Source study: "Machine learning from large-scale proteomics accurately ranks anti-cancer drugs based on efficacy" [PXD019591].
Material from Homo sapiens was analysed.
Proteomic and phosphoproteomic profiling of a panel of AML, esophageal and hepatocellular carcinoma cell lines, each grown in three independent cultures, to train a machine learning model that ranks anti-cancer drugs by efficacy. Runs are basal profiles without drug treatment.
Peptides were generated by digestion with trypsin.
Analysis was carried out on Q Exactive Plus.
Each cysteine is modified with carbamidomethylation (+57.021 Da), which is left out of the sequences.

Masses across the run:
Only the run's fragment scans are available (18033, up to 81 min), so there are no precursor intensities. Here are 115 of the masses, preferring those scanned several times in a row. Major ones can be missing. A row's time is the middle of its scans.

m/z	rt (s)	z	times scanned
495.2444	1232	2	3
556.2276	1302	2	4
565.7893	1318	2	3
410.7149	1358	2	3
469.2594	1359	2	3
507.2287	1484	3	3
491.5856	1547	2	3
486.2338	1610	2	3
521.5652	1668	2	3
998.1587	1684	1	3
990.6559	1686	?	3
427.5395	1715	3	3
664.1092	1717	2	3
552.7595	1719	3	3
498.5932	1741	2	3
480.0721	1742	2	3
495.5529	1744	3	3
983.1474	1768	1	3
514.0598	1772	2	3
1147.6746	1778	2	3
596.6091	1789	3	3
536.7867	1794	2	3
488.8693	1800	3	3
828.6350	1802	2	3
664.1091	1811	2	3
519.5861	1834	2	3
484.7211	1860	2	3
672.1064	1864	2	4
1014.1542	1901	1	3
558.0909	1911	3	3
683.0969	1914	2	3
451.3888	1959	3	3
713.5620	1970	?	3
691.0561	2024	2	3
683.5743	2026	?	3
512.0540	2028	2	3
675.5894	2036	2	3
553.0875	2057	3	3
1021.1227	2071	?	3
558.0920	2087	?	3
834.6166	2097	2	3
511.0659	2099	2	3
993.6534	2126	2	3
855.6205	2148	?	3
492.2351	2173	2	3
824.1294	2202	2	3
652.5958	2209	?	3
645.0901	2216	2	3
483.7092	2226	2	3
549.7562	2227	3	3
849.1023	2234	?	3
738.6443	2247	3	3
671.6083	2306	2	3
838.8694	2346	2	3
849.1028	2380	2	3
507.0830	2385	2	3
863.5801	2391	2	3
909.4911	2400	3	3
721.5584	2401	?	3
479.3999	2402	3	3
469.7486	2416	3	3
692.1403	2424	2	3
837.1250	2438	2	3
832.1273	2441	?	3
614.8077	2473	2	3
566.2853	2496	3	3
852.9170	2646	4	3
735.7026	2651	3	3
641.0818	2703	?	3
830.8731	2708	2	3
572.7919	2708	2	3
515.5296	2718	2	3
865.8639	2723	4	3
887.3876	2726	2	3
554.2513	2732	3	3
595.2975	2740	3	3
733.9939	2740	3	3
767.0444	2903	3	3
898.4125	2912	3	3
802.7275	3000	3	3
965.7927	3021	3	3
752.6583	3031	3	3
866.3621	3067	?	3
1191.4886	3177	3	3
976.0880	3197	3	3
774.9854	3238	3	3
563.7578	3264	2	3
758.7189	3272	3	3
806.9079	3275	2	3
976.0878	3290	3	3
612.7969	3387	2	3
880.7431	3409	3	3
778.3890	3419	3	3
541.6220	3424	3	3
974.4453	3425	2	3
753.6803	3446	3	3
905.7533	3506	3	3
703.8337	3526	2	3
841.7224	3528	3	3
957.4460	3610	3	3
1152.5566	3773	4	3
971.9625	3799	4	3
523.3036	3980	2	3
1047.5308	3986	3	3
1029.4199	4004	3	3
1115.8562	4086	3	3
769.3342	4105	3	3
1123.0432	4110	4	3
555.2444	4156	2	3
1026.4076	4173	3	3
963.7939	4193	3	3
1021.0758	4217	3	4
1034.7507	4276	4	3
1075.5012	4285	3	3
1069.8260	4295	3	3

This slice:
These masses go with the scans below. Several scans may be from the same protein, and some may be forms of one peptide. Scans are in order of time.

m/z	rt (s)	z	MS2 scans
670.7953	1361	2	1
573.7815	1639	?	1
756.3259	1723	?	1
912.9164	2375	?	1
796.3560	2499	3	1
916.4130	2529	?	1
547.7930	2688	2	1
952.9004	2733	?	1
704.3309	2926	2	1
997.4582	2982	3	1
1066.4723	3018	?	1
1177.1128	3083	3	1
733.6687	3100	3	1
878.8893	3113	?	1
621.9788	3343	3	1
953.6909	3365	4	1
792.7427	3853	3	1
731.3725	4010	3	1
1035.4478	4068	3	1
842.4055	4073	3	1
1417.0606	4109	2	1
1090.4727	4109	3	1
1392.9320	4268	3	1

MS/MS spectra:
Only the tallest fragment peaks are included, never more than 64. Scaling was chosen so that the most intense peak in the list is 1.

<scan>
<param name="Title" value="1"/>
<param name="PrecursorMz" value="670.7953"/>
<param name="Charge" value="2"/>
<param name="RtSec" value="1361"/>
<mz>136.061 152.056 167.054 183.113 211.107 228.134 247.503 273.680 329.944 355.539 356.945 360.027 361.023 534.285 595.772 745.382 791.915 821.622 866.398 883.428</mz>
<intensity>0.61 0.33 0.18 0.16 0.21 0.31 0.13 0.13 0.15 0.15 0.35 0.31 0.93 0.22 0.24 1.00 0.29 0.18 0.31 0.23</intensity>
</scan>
Best candidate: LNNSS(+79.97)PNSSGGVK
Conf.: 75%
Lower-ranked matches: LNNS(+79.97)SPNSSGGVK - 15%
Source protein: RNA polymerase II elongation factor ELL2 (ELL2, O00472)
What each peak is (top candidate): 211.107 -> b2-NH3 | 228.134 -> b2 | 534.285 -> y6 | 745.382 -> y8

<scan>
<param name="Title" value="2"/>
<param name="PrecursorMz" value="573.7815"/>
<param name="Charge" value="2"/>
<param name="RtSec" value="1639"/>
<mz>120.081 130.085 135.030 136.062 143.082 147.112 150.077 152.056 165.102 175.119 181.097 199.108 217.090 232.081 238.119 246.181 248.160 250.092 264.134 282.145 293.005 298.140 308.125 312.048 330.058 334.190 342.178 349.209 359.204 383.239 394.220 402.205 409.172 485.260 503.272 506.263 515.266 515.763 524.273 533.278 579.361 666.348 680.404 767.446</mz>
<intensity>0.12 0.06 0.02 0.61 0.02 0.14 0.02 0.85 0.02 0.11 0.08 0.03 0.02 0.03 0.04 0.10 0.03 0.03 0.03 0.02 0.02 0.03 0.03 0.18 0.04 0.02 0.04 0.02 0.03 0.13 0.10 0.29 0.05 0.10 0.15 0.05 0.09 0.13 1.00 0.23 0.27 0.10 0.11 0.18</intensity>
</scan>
Best candidate: T(+79.97)PTSTPVHVK
Conf.: 95%
Lower-ranked matches: -
Source protein: YEATS domain-containing protein 2 (YEATS2, Q9ULM3)
What each peak is: 130.085 -> y1-NH3 | 147.112 -> y1 | 181.097 -> b2-H3PO4 | 246.181 -> y2 | 282.145 -> b3-H3PO4 | 383.239 -> y3 | 402.205 -> b8-H3PO4^2 | 579.361 -> y5 | 666.348 -> b7-H3PO4 | 680.404 -> y6 | 767.446 -> y7

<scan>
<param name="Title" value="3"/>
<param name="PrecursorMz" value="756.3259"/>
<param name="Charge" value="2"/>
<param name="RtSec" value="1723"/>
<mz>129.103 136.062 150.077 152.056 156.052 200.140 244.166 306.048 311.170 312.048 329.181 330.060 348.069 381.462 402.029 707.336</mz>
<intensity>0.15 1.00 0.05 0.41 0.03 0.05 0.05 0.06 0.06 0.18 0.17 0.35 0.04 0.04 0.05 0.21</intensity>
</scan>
Best candidate: KAEPS(+79.97)EVDMNSPK
Conf.: 45%
Lower-ranked matches: KAEPSEVDMNS(+79.97)PK - 40%
Source protein: Nucleolar RNA helicase 2 (DDX21, Q9NR30)
What each peak is (top candidate): 129.103 -> y1-H2O | 200.140 -> b2 | 244.166 -> y2 | 311.170 -> b3-H2O | 329.181 -> b3 | 707.336 -> prec-H3PO4^2

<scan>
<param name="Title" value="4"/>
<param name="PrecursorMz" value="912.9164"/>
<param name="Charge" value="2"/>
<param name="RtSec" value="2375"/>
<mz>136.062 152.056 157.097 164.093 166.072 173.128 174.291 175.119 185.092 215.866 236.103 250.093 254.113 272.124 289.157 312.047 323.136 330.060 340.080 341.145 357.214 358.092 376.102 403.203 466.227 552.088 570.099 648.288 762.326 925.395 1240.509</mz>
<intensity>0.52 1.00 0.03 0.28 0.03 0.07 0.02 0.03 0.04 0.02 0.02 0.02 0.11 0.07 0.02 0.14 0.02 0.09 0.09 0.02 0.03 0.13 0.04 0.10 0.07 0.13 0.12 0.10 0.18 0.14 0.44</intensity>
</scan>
Best candidate: ISPSSLSNNYNNMNNR
Conf.: 90%
Lower-ranked matches: -
Source protein: Ubiquitin carboxyl-terminal hydrolase 15 (USP15, Q9Y4E8)
What each peak is: 173.128 -> a2 | 175.119 -> y1 | 254.113 -> internal SPS-H2O | 272.124 -> internal SPS | 289.157 -> y2 | 403.203 -> y3 | 648.288 -> y5 | 762.326 -> y6 | 925.395 -> y7 | 1240.509 -> y10

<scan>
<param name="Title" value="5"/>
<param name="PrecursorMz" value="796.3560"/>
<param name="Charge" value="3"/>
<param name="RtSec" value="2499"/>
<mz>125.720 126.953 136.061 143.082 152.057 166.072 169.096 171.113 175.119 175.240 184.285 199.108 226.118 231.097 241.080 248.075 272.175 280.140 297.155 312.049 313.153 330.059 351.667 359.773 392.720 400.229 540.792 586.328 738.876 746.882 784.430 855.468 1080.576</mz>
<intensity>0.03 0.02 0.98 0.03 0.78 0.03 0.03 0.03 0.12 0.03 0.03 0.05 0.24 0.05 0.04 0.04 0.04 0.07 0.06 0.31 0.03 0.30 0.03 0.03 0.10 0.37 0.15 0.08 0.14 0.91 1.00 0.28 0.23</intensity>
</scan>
Best candidate: EEEGPAGEAAAS(+79.97)QPQAPTSVPGAR
Conf.: 90%
Lower-ranked matches: -
Source protein: DNA polymerase epsilon subunit 4 (POLE4, Q9NR33)
What each peak is: 175.119 -> y1 | 226.118 -> internal GPA | 231.097 -> a2 | 241.080 -> b2-H2O | 297.155 -> internal PQA | 392.720 -> y8^2 | 400.229 -> y4 | 540.792 -> y11^2 | 586.328 -> y6 | 784.430 -> y8 | 855.468 -> y9 | 1080.576 -> y11

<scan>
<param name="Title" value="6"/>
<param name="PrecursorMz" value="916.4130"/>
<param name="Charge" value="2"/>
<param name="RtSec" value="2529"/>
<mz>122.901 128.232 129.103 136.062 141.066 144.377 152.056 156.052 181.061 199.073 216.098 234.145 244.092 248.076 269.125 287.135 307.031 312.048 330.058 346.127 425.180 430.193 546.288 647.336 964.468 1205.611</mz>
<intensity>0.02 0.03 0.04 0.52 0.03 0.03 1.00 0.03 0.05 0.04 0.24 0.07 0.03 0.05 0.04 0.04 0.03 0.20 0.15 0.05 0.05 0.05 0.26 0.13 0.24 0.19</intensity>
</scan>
Best candidate: SQANGAGALSYVS(+79.97)PNTSK
Conf.: 80%
Lower-ranked matches: SQANGAGALS(+79.97)YVSPNTSK - 10%
Source protein: Poly(A)-specific ribonuclease PARN (PARN, O95453)
What each peak is (top candidate): 129.103 -> y1-H2O | 199.073 -> b2-NH3 | 216.098 -> b2 | 234.145 -> y2 | 269.125 -> b3-H2O | 287.135 -> b3 | 546.288 -> y5 | 964.468 -> y9-H3PO4 | 1205.611 -> y12-H3PO4

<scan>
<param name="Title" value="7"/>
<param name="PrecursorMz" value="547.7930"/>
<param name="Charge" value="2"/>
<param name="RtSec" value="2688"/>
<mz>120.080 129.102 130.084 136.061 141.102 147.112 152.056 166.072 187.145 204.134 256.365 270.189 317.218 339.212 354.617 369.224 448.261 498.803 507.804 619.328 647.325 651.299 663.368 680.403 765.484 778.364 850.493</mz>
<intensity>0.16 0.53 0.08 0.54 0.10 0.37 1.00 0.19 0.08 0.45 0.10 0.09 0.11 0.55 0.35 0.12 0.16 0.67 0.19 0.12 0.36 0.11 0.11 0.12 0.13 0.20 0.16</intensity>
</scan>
Best candidate: RLS(+79.97)PIMLGK
Conf.: 99%
Lower-ranked matches: -
Source protein: Desumoylating isopeptidase 1 (DESI1, Q6ICB0)
What each peak is: 129.102 -> y1-H2O | 147.112 -> y1 | 204.134 -> y2 | 270.189 -> b2 | 317.218 -> y3 | 339.212 -> b3-H3PO4 | 448.261 -> y4 | 498.803 -> prec-H3PO4^2 | 619.328 -> a5 | 647.325 -> b5 | 680.403 -> b6-H3PO4 | 778.364 -> b6 | 850.493 -> b8-H3PO4

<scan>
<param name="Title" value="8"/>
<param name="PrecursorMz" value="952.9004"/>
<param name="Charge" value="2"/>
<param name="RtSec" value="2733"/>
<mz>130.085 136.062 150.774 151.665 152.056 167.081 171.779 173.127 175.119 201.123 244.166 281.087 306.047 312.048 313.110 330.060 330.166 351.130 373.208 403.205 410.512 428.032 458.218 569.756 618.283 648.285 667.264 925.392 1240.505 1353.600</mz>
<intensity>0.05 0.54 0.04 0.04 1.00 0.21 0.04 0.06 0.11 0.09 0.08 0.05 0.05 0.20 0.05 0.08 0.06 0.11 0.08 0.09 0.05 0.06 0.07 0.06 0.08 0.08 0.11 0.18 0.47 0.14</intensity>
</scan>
Best candidate: IS(+79.97)PSSLSNNYNNMNNR
Conf.: 40%
Lower-ranked matches: ISPS(+79.97)SLSNNYNNMNNR - 30%; ISPSS(+79.97)LSNNYNNMNNR - 15%
Source protein: Ubiquitin carboxyl-terminal hydrolase 15 (USP15, Q9Y4E8)
What each peak is (top candidate): 175.119 -> y1 | 281.087 -> b2 | 403.205 -> y3 | 648.285 -> y5 | 925.392 -> y7 | 1240.505 -> y10 | 1353.600 -> y11

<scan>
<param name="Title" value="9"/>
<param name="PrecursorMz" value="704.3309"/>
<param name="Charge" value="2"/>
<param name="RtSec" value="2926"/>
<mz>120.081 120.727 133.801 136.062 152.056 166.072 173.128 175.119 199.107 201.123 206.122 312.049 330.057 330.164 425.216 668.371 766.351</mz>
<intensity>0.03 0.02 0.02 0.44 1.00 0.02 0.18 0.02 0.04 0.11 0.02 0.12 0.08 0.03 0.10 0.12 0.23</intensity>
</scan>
Best candidate: SLENPTPPFT(+79.97)PK
Conf.: 90%
Lower-ranked matches: -
Source protein: Rho guanine nucleotide exchange factor 11 (ARHGEF11, O15085)
What each peak is: 120.081 -> Imm-F | 173.128 -> a2 | 201.123 -> b2 | 330.164 -> b3 | 668.371 -> y6-H3PO4 | 766.351 -> y6

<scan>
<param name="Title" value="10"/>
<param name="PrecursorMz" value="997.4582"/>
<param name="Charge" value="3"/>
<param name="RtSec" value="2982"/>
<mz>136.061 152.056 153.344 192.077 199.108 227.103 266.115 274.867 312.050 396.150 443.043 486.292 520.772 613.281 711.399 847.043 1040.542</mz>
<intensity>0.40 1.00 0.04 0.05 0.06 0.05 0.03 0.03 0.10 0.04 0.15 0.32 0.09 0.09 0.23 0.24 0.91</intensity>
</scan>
Best candidate: KEEPEPETEAVS(+79.97)SSQEIPTMPQPIEK
Conf.: 20%
Lower-ranked matches: KEEPEPETEAVSS(+79.97)SQEIPTMPQPIEK - 15%; KEEPEPETEAVSSS(+79.97)QEIPTMPQPIEK - 15%; KEEPEPET(+79.97)EAVSSSQEIPTMPQPIEK - 10%
Source protein: Zinc finger MYND domain-containing protein 11 (ZMYND11, Q15326), if the peptide is right
What each peak is (top candidate): 199.108 -> internal PT | 227.103 -> internal EP | 486.292 -> y4 | 520.772 -> y9^2 | 613.281 -> b5 | 711.399 -> y6 | 1040.542 -> y9

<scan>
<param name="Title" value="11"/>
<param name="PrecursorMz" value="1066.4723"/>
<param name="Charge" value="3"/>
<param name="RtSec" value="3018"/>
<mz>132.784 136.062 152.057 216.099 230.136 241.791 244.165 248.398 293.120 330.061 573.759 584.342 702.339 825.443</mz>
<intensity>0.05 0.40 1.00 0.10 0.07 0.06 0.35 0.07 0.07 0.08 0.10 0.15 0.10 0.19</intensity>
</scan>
Best candidate: TNLTSQSSTTNLPGSPGSPGS(+79.97)PGS(+79.97)PGSPGSVPK
Conf.: 10%
Lower-ranked matches: TNLTSQSSTTNLPGSPGS(+79.97)PGSPGS(+79.97)PGSPGSVPK - 10%; TNLTSQSSTTNLPGS(+79.97)PGSPGSPGS(+79.97)PGSPGSVPK - 10%
Source protein: Serine/threonine-protein phosphatase 4 regulatory subunit 3A (PPP4R3A, Q6IN85), if the peptide is right
What each peak is (top candidate): 216.099 -> b2 | 244.165 -> y2 | 573.759 -> y12^2 | 584.342 -> y6 | 825.443 -> y9

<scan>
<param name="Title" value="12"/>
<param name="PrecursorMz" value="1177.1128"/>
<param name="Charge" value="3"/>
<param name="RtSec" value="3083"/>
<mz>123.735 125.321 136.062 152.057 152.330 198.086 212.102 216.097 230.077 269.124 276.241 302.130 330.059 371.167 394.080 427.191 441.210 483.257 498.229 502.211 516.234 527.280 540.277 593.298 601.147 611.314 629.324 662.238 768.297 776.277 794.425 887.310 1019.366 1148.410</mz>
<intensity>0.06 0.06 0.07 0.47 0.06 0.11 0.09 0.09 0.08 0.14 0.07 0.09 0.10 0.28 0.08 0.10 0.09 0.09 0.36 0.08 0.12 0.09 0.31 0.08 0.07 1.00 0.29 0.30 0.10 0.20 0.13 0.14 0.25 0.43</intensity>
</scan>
Best candidate: GASAATGIPLES(+79.97)DEDSNDNDNDIENENCMHTN
Conf.: 45%
Lower-ranked matches: GASAATGIPLESDEDS(+79.97)NDNDNDIENENCMHTN - 40%
Source protein: Ubiquitin carboxyl-terminal hydrolase 15 (USP15, Q9Y4E8)
What each peak is (top candidate): 198.086 -> b3-H2O | 216.097 -> b3 | 230.077 -> internal ND | 269.124 -> b4-H2O | 371.167 -> y3 | 441.210 -> b6-H2O | 498.229 -> b7-H2O | 502.211 -> y4 | 611.314 -> b8-H2O | 629.324 -> b8 | 662.238 -> y5 | 776.277 -> y6 | 887.310 -> y7-H2O | 1019.366 -> y8 | 1148.410 -> y9

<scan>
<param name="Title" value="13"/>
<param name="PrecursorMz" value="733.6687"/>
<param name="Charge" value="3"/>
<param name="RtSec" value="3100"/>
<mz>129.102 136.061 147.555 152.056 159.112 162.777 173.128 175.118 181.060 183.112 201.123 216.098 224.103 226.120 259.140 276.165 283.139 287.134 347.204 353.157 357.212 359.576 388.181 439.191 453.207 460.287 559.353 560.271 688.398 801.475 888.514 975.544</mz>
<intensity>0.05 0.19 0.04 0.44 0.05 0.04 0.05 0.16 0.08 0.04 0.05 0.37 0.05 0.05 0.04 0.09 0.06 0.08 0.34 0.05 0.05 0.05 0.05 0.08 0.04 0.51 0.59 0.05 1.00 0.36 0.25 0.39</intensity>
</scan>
Best candidate: SQATS(+79.97)PGQTNGDSSLEVLATR
Conf.: 80%
Lower-ranked matches: SQATSPGQT(+79.97)NGDSSLEVLATR - 20%
Source protein: PDZ and LIM domain protein 2 (PDLIM2, Q96JY6)
What each peak is (top candidate): 173.128 -> internal SL-CO | 175.118 -> y1 | 183.112 -> internal SL-H2O | 201.123 -> internal SL | 216.098 -> b2 | 259.140 -> a3 | 276.165 -> y2 | 283.139 -> internal PGQ | 287.134 -> b3 | 347.204 -> y3 | 388.181 -> b4 | 460.287 -> y4 | 559.353 -> y5 | 688.398 -> y6 | 801.475 -> y7 | 888.514 -> y8 | 975.544 -> y9

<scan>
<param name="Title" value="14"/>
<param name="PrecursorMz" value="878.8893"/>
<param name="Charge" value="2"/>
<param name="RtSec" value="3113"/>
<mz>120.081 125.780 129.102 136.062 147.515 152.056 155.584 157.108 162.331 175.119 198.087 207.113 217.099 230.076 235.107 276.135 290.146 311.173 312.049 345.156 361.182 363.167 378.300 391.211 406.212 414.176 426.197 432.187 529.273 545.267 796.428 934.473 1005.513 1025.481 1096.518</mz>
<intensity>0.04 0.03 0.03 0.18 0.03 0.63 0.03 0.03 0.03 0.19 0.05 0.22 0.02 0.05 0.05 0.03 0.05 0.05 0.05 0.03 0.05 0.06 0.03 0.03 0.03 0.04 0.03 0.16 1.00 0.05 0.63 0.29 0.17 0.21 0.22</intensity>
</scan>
Best candidate: SFQSLACS(+79.97)PGLPAADR
Conf.: 98%
Lower-ranked matches: -
Source protein: PDZ and LIM domain protein 2 (PDLIM2, Q96JY6)
What each peak is: 120.081 -> Imm-F | 157.108 -> y1-H2O | 175.119 -> y1 | 207.113 -> a2 | 217.099 -> b2-H2O | 235.107 -> b2 | 276.135 -> internal FQ | 290.146 -> y2 | 345.156 -> b3-H2O | 361.182 -> y3 | 363.167 -> b3 | 432.187 -> b4-H2O | 529.273 -> y5 | 545.267 -> b5-H2O | 796.428 -> y8 | 1025.481 -> y10-H3PO4 | 1096.518 -> y11-H3PO4

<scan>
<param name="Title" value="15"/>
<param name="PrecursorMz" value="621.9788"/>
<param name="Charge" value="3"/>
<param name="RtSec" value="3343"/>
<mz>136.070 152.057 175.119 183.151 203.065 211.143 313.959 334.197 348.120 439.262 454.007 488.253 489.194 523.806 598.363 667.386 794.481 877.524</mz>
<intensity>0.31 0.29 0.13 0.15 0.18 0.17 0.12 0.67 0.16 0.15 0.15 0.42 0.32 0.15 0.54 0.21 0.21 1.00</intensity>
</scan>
Best candidate: SDSQASLTVPLS(+79.97)PQVVR
Conf.: 90%
Lower-ranked matches: -
Source protein: Guanine nucleotide exchange protein SMCR8 (SMCR8, Q8TEV9)
What each peak is: 175.119 -> y1 | 183.151 -> internal PL-CO | 203.065 -> b2 | 211.143 -> internal PL | 334.197 -> y6-H3PO4^2 | 439.262 -> y8-H3PO4^2 | 488.253 -> y8^2 | 489.194 -> b5 | 598.363 -> y5 | 667.386 -> y6-H3PO4 | 877.524 -> y8-H3PO4

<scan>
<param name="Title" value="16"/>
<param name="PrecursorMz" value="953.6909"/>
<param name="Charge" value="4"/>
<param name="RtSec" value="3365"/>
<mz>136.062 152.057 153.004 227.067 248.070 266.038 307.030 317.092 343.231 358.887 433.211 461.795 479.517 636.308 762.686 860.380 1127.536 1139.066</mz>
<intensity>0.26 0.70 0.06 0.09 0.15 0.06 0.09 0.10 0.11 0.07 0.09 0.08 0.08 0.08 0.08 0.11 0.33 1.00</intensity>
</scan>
Best candidate: SCS(+79.97)VTDAVAEQGHLPPPSVAYVHTTPGLPSGWEER
Conf.: 40%
Lower-ranked matches: SCSVT(+79.97)DAVAEQGHLPPPSVAYVHTTPGLPSGWEER - 10%
Source protein: Isoform 5 of E3 ubiquitin-protein ligase NEDD4-like (NEDD4L, Q96PU5-5) (or a close relative), if the peptide is right
What each peak is (top candidate): 248.070 -> b2 | 317.092 -> b3-H3PO4 | 433.211 -> y3 | 860.380 -> y7 | 1127.536 -> y10 | 1139.066 -> y21^2

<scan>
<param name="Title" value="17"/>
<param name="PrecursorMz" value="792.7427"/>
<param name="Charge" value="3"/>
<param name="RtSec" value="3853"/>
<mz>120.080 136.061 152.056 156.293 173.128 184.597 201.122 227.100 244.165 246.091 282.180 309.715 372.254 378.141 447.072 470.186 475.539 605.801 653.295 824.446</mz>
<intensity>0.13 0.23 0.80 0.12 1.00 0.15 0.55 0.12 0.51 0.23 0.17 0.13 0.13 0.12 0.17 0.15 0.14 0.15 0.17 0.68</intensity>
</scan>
Best candidate: SIVSLMPEDQIS(+79.97)PVSEVLKPK
Conf.: 45%
Lower-ranked matches: SIVSLMPEDQISPVS(+79.97)EVLKPK - 15%
Source protein: Protein PRR14L (PRR14L, Q5THK1), if the peptide is right
What each peak is (top candidate): 173.128 -> a2 | 201.122 -> b2 | 244.165 -> y2 | 282.180 -> b3-H2O | 372.254 -> y3 | 378.141 -> internal IS(+79.97)P | 470.186 -> internal PEDQ | 824.446 -> y15-H3PO4^2

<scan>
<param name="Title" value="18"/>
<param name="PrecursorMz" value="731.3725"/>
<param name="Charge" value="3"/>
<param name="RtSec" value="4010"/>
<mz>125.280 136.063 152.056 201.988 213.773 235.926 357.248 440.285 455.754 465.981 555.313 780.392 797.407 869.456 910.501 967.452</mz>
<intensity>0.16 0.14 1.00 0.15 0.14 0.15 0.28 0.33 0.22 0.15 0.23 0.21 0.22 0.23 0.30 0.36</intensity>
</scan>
Best candidate: ILQEAQNLMALTNVDT(+79.97)PLK
Conf.: 90%
Lower-ranked matches: -
Source protein: Cell division cycle 5-like protein (CDC5L, Q99459)
What each peak is: 357.248 -> y3 | 440.285 -> y4-H3PO4 | 555.313 -> b5 | 780.392 -> b7-NH3 | 797.407 -> b7 | 910.501 -> b8 | 967.452 -> y8

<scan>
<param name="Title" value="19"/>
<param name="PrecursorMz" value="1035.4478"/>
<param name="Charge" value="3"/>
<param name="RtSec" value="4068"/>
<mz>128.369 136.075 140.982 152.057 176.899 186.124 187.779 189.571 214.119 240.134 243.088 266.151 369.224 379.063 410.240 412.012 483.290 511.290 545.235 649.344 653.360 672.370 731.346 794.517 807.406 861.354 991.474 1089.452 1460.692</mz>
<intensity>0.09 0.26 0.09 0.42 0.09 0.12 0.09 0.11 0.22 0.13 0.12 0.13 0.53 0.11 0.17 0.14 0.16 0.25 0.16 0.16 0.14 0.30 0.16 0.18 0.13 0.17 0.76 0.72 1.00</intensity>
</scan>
Best candidate: NVLTVGSVSSEELDENY(+79.97)VPMNPNS(+79.97)PPR
Conf.: 20%
Lower-ranked matches: NVLTVGS(+79.97)VSSEELDENYVPMNPNS(+79.97)PPR - 10%; NVLTVGSVSS(+79.97)EELDENYVPMNPNS(+79.97)PPR - 10%; NVLT(+79.97)VGSVSSEELDENYVPMNPNS(+79.97)PPR - 10%
Source protein: Isoform 2 of GRB2-associated-binding protein 1 (GAB1, Q13480-2) (or a close relative), if the peptide is right
What each peak is (top candidate): 136.075 -> Imm-Y | 186.124 -> a2 | 214.119 -> b2 | 369.224 -> y3 | 410.240 -> b4-H2O | 545.235 -> y9^2 | 649.344 -> y6-H3PO4 | 653.360 -> b7-H2O | 861.354 -> y7 | 991.474 -> y9-H3PO4 | 1089.452 -> y9

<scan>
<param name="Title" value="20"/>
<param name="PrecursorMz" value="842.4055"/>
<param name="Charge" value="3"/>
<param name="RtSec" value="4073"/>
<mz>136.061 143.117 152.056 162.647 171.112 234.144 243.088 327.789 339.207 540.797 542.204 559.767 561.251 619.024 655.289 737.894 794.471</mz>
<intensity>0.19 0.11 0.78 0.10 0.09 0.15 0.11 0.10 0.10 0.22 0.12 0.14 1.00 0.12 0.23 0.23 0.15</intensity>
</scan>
Best candidate: GLQPGEEELPDIS(+79.97)PPIVIPDDSK
Conf.: 60%
Lower-ranked matches: -
Source protein: Ubiquitin carboxyl-terminal hydrolase 13 (USP13, Q92995), if the peptide is right
What each peak is: 143.117 -> a2 | 171.112 -> b2 | 234.144 -> y2 | 540.797 -> y10^2 | 561.251 -> y5 | 655.289 -> internal PGEEEL | 737.894 -> y14-H3PO4^2

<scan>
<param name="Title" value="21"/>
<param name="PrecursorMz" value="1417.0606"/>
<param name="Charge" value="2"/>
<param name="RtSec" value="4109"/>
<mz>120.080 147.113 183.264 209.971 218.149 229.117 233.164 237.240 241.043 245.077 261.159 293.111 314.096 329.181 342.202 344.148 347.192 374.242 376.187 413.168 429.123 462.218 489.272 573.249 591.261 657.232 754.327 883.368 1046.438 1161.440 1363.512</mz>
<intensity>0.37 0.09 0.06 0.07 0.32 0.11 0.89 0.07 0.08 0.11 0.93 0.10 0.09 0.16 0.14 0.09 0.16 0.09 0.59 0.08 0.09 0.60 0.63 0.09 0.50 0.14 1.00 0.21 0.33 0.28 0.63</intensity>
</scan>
Best candidate: IFLDLDT(+79.97)DDDLNSDDYEYEDEAK
Conf.: 65%
Lower-ranked matches: IFLDLDTDDDLNS(+79.97)DDYEYEDEAK - 30%
Source protein: Ubiquitin carboxyl-terminal hydrolase 13 (USP13, Q92995)
What each peak is (top candidate): 120.080 -> Imm-F | 147.113 -> y1 | 218.149 -> y2 | 229.117 -> internal LD | 233.164 -> a2 | 245.077 -> internal ED | 261.159 -> b2 | 293.111 -> internal YE | 329.181 -> y3-H2O | 342.202 -> internal LDL | 347.192 -> y3 | 374.242 -> b3 | 376.187 -> internal FLD | 462.218 -> y4 | 489.272 -> b4 | 573.249 -> y5-H2O | 591.261 -> y5 | 754.327 -> y6 | 883.368 -> y7 | 1046.438 -> y8 | 1363.512 -> y11

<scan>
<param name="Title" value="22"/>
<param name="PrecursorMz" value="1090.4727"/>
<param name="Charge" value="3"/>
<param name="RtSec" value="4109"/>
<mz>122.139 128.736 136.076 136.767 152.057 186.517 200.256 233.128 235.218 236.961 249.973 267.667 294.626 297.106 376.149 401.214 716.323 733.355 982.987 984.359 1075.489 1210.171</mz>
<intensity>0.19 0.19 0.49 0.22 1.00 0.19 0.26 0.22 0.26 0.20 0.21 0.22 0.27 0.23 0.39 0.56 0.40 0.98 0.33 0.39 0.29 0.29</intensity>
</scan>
Best candidate: FASAENIPDLPYDYSSSLESVADETS(+79.97)PER
Conf.: 55%
Lower-ranked matches: FASAENIPDLPYDYSSSLESVADET(+79.97)SPER - 5%
Source protein: Biotin--protein ligase (HLCS, P50747), if the peptide is right
What each peak is (top candidate): 136.076 -> Imm-Y | 376.149 -> internal PYD | 401.214 -> y3 | 716.323 -> b7-NH3 | 733.355 -> b7 | 984.359 -> y8

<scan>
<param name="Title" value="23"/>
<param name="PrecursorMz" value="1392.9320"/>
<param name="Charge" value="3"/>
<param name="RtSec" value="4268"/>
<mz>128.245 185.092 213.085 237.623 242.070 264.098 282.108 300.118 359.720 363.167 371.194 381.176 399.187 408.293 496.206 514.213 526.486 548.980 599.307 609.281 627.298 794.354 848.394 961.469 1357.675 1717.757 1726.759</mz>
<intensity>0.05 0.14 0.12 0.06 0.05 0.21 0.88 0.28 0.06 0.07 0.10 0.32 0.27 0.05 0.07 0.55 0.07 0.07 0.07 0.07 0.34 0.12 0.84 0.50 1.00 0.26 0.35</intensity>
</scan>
Best candidate: DPSVDITQDLVDESEEERFDDMSS(+79.97)PGLELPSCELSR
Conf.: 40%
Lower-ranked matches: DPSVDITQDLVDES(+79.97)EEERFDDMSSPGLELPSCELSR - 10%; DPSVDITQDLVDESEEERFDDMS(+79.97)SPGLELPSCELSR - 10%
Source protein: Serine/threonine-protein phosphatase 4 regulatory subunit 3A (PPP4R3A, Q6IN85), if the peptide is right
What each peak is (top candidate): 185.092 -> a2 | 213.085 -> b2 | 282.108 -> b3-H2O | 300.118 -> b3 | 371.194 -> a4 | 381.176 -> b4-H2O | 399.187 -> b4 | 496.206 -> b5-H2O | 514.213 -> b5 | 609.281 -> b6-H2O | 627.298 -> b6 | 848.394 -> y7 | 961.469 -> y8 | 1357.675 -> y12 | 1726.759 -> y30-H3PO4^2

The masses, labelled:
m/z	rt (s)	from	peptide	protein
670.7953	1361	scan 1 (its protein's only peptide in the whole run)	LNNSS(+79.97)PNSSGGVK (site uncertain)	ELL2 (rests on one peptide)
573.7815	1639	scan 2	T(+79.97)PTSTPVHVK	YEATS2
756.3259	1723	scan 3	KAEPS(+79.97)EVDMNSPK (site uncertain)	DDX21
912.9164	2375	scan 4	ISPSSLSNNYNNMNNR	USP15
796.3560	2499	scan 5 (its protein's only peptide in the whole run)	EEEGPAGEAAAS(+79.97)QPQAPTSVPGAR	POLE4 (rests on one peptide)
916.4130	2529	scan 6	SQANGAGALSYVS(+79.97)PNTSK (site uncertain)	PARN
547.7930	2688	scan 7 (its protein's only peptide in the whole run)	RLS(+79.97)PIMLGK	DESI1 (rests on one peptide)
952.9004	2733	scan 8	IS(+79.97)PSSLSNNYNNMNNR (site uncertain)	USP15
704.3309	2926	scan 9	SLENPTPPFT(+79.97)PK	ARHGEF11
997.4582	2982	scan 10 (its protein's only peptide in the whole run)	KEEPEPETEAVS(+79.97)SSQEIPTMPQPIEK (only a guess)	ZMYND11, if the peptide is right (rests on one peptide)
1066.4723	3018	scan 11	TNLTSQSSTTNLPGSPGSPGS(+79.97)PGS(+79.97)PGSPGSVPK (only a guess)	PPP4R3A, if the peptide is right
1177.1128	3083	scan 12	GASAATGIPLES(+79.97)DEDSNDNDNDIENENCMHTN (site uncertain)	USP15
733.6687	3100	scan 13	SQATS(+79.97)PGQTNGDSSLEVLATR (site uncertain)	PDLIM2
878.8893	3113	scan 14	SFQSLACS(+79.97)PGLPAADR	PDLIM2
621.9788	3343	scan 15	SDSQASLTVPLS(+79.97)PQVVR	SMCR8
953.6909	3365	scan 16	SCS(+79.97)VTDAVAEQGHLPPPSVAYVHTTPGLPSGWEER (only a guess)	NEDD4L (or a close relative), if the peptide is right
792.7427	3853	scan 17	SIVSLMPEDQIS(+79.97)PVSEVLKPK (only a guess)	PRR14L, if the peptide is right
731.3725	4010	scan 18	ILQEAQNLMALTNVDT(+79.97)PLK	CDC5L
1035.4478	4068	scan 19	NVLTVGSVSSEELDENY(+79.97)VPMNPNS(+79.97)PPR (only a guess)	GAB1 (or a close relative), if the peptide is right
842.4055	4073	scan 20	GLQPGEEELPDIS(+79.97)PPIVIPDDSK (uncertain)	USP13, if the peptide is right
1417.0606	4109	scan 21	IFLDLDT(+79.97)DDDLNSDDYEYEDEAK (site uncertain)	USP13
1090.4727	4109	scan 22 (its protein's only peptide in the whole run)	FASAENIPDLPYDYSSSLESVADETS(+79.97)PER (uncertain)	HLCS, if the peptide is right (rests on one peptide)
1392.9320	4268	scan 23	DPSVDITQDLVDESEEERFDDMSS(+79.97)PGLELPSCELSR (only a guess)	PPP4R3A, if the peptide is right

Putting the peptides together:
- Scans 4, 8 and 12: 2 peptides of Ubiquitin carboxyl-terminal hydrolase 15 (USP15, Q9Y4E8). These scans cover residues 241-256 and 950-981 of its 981 residues.
- Scans 13 and 14: 2 peptides of PDZ and LIM domain protein 2 (PDLIM2, Q96JY6). These scans cover residues 83-103 and 154-169 of its 352 residues.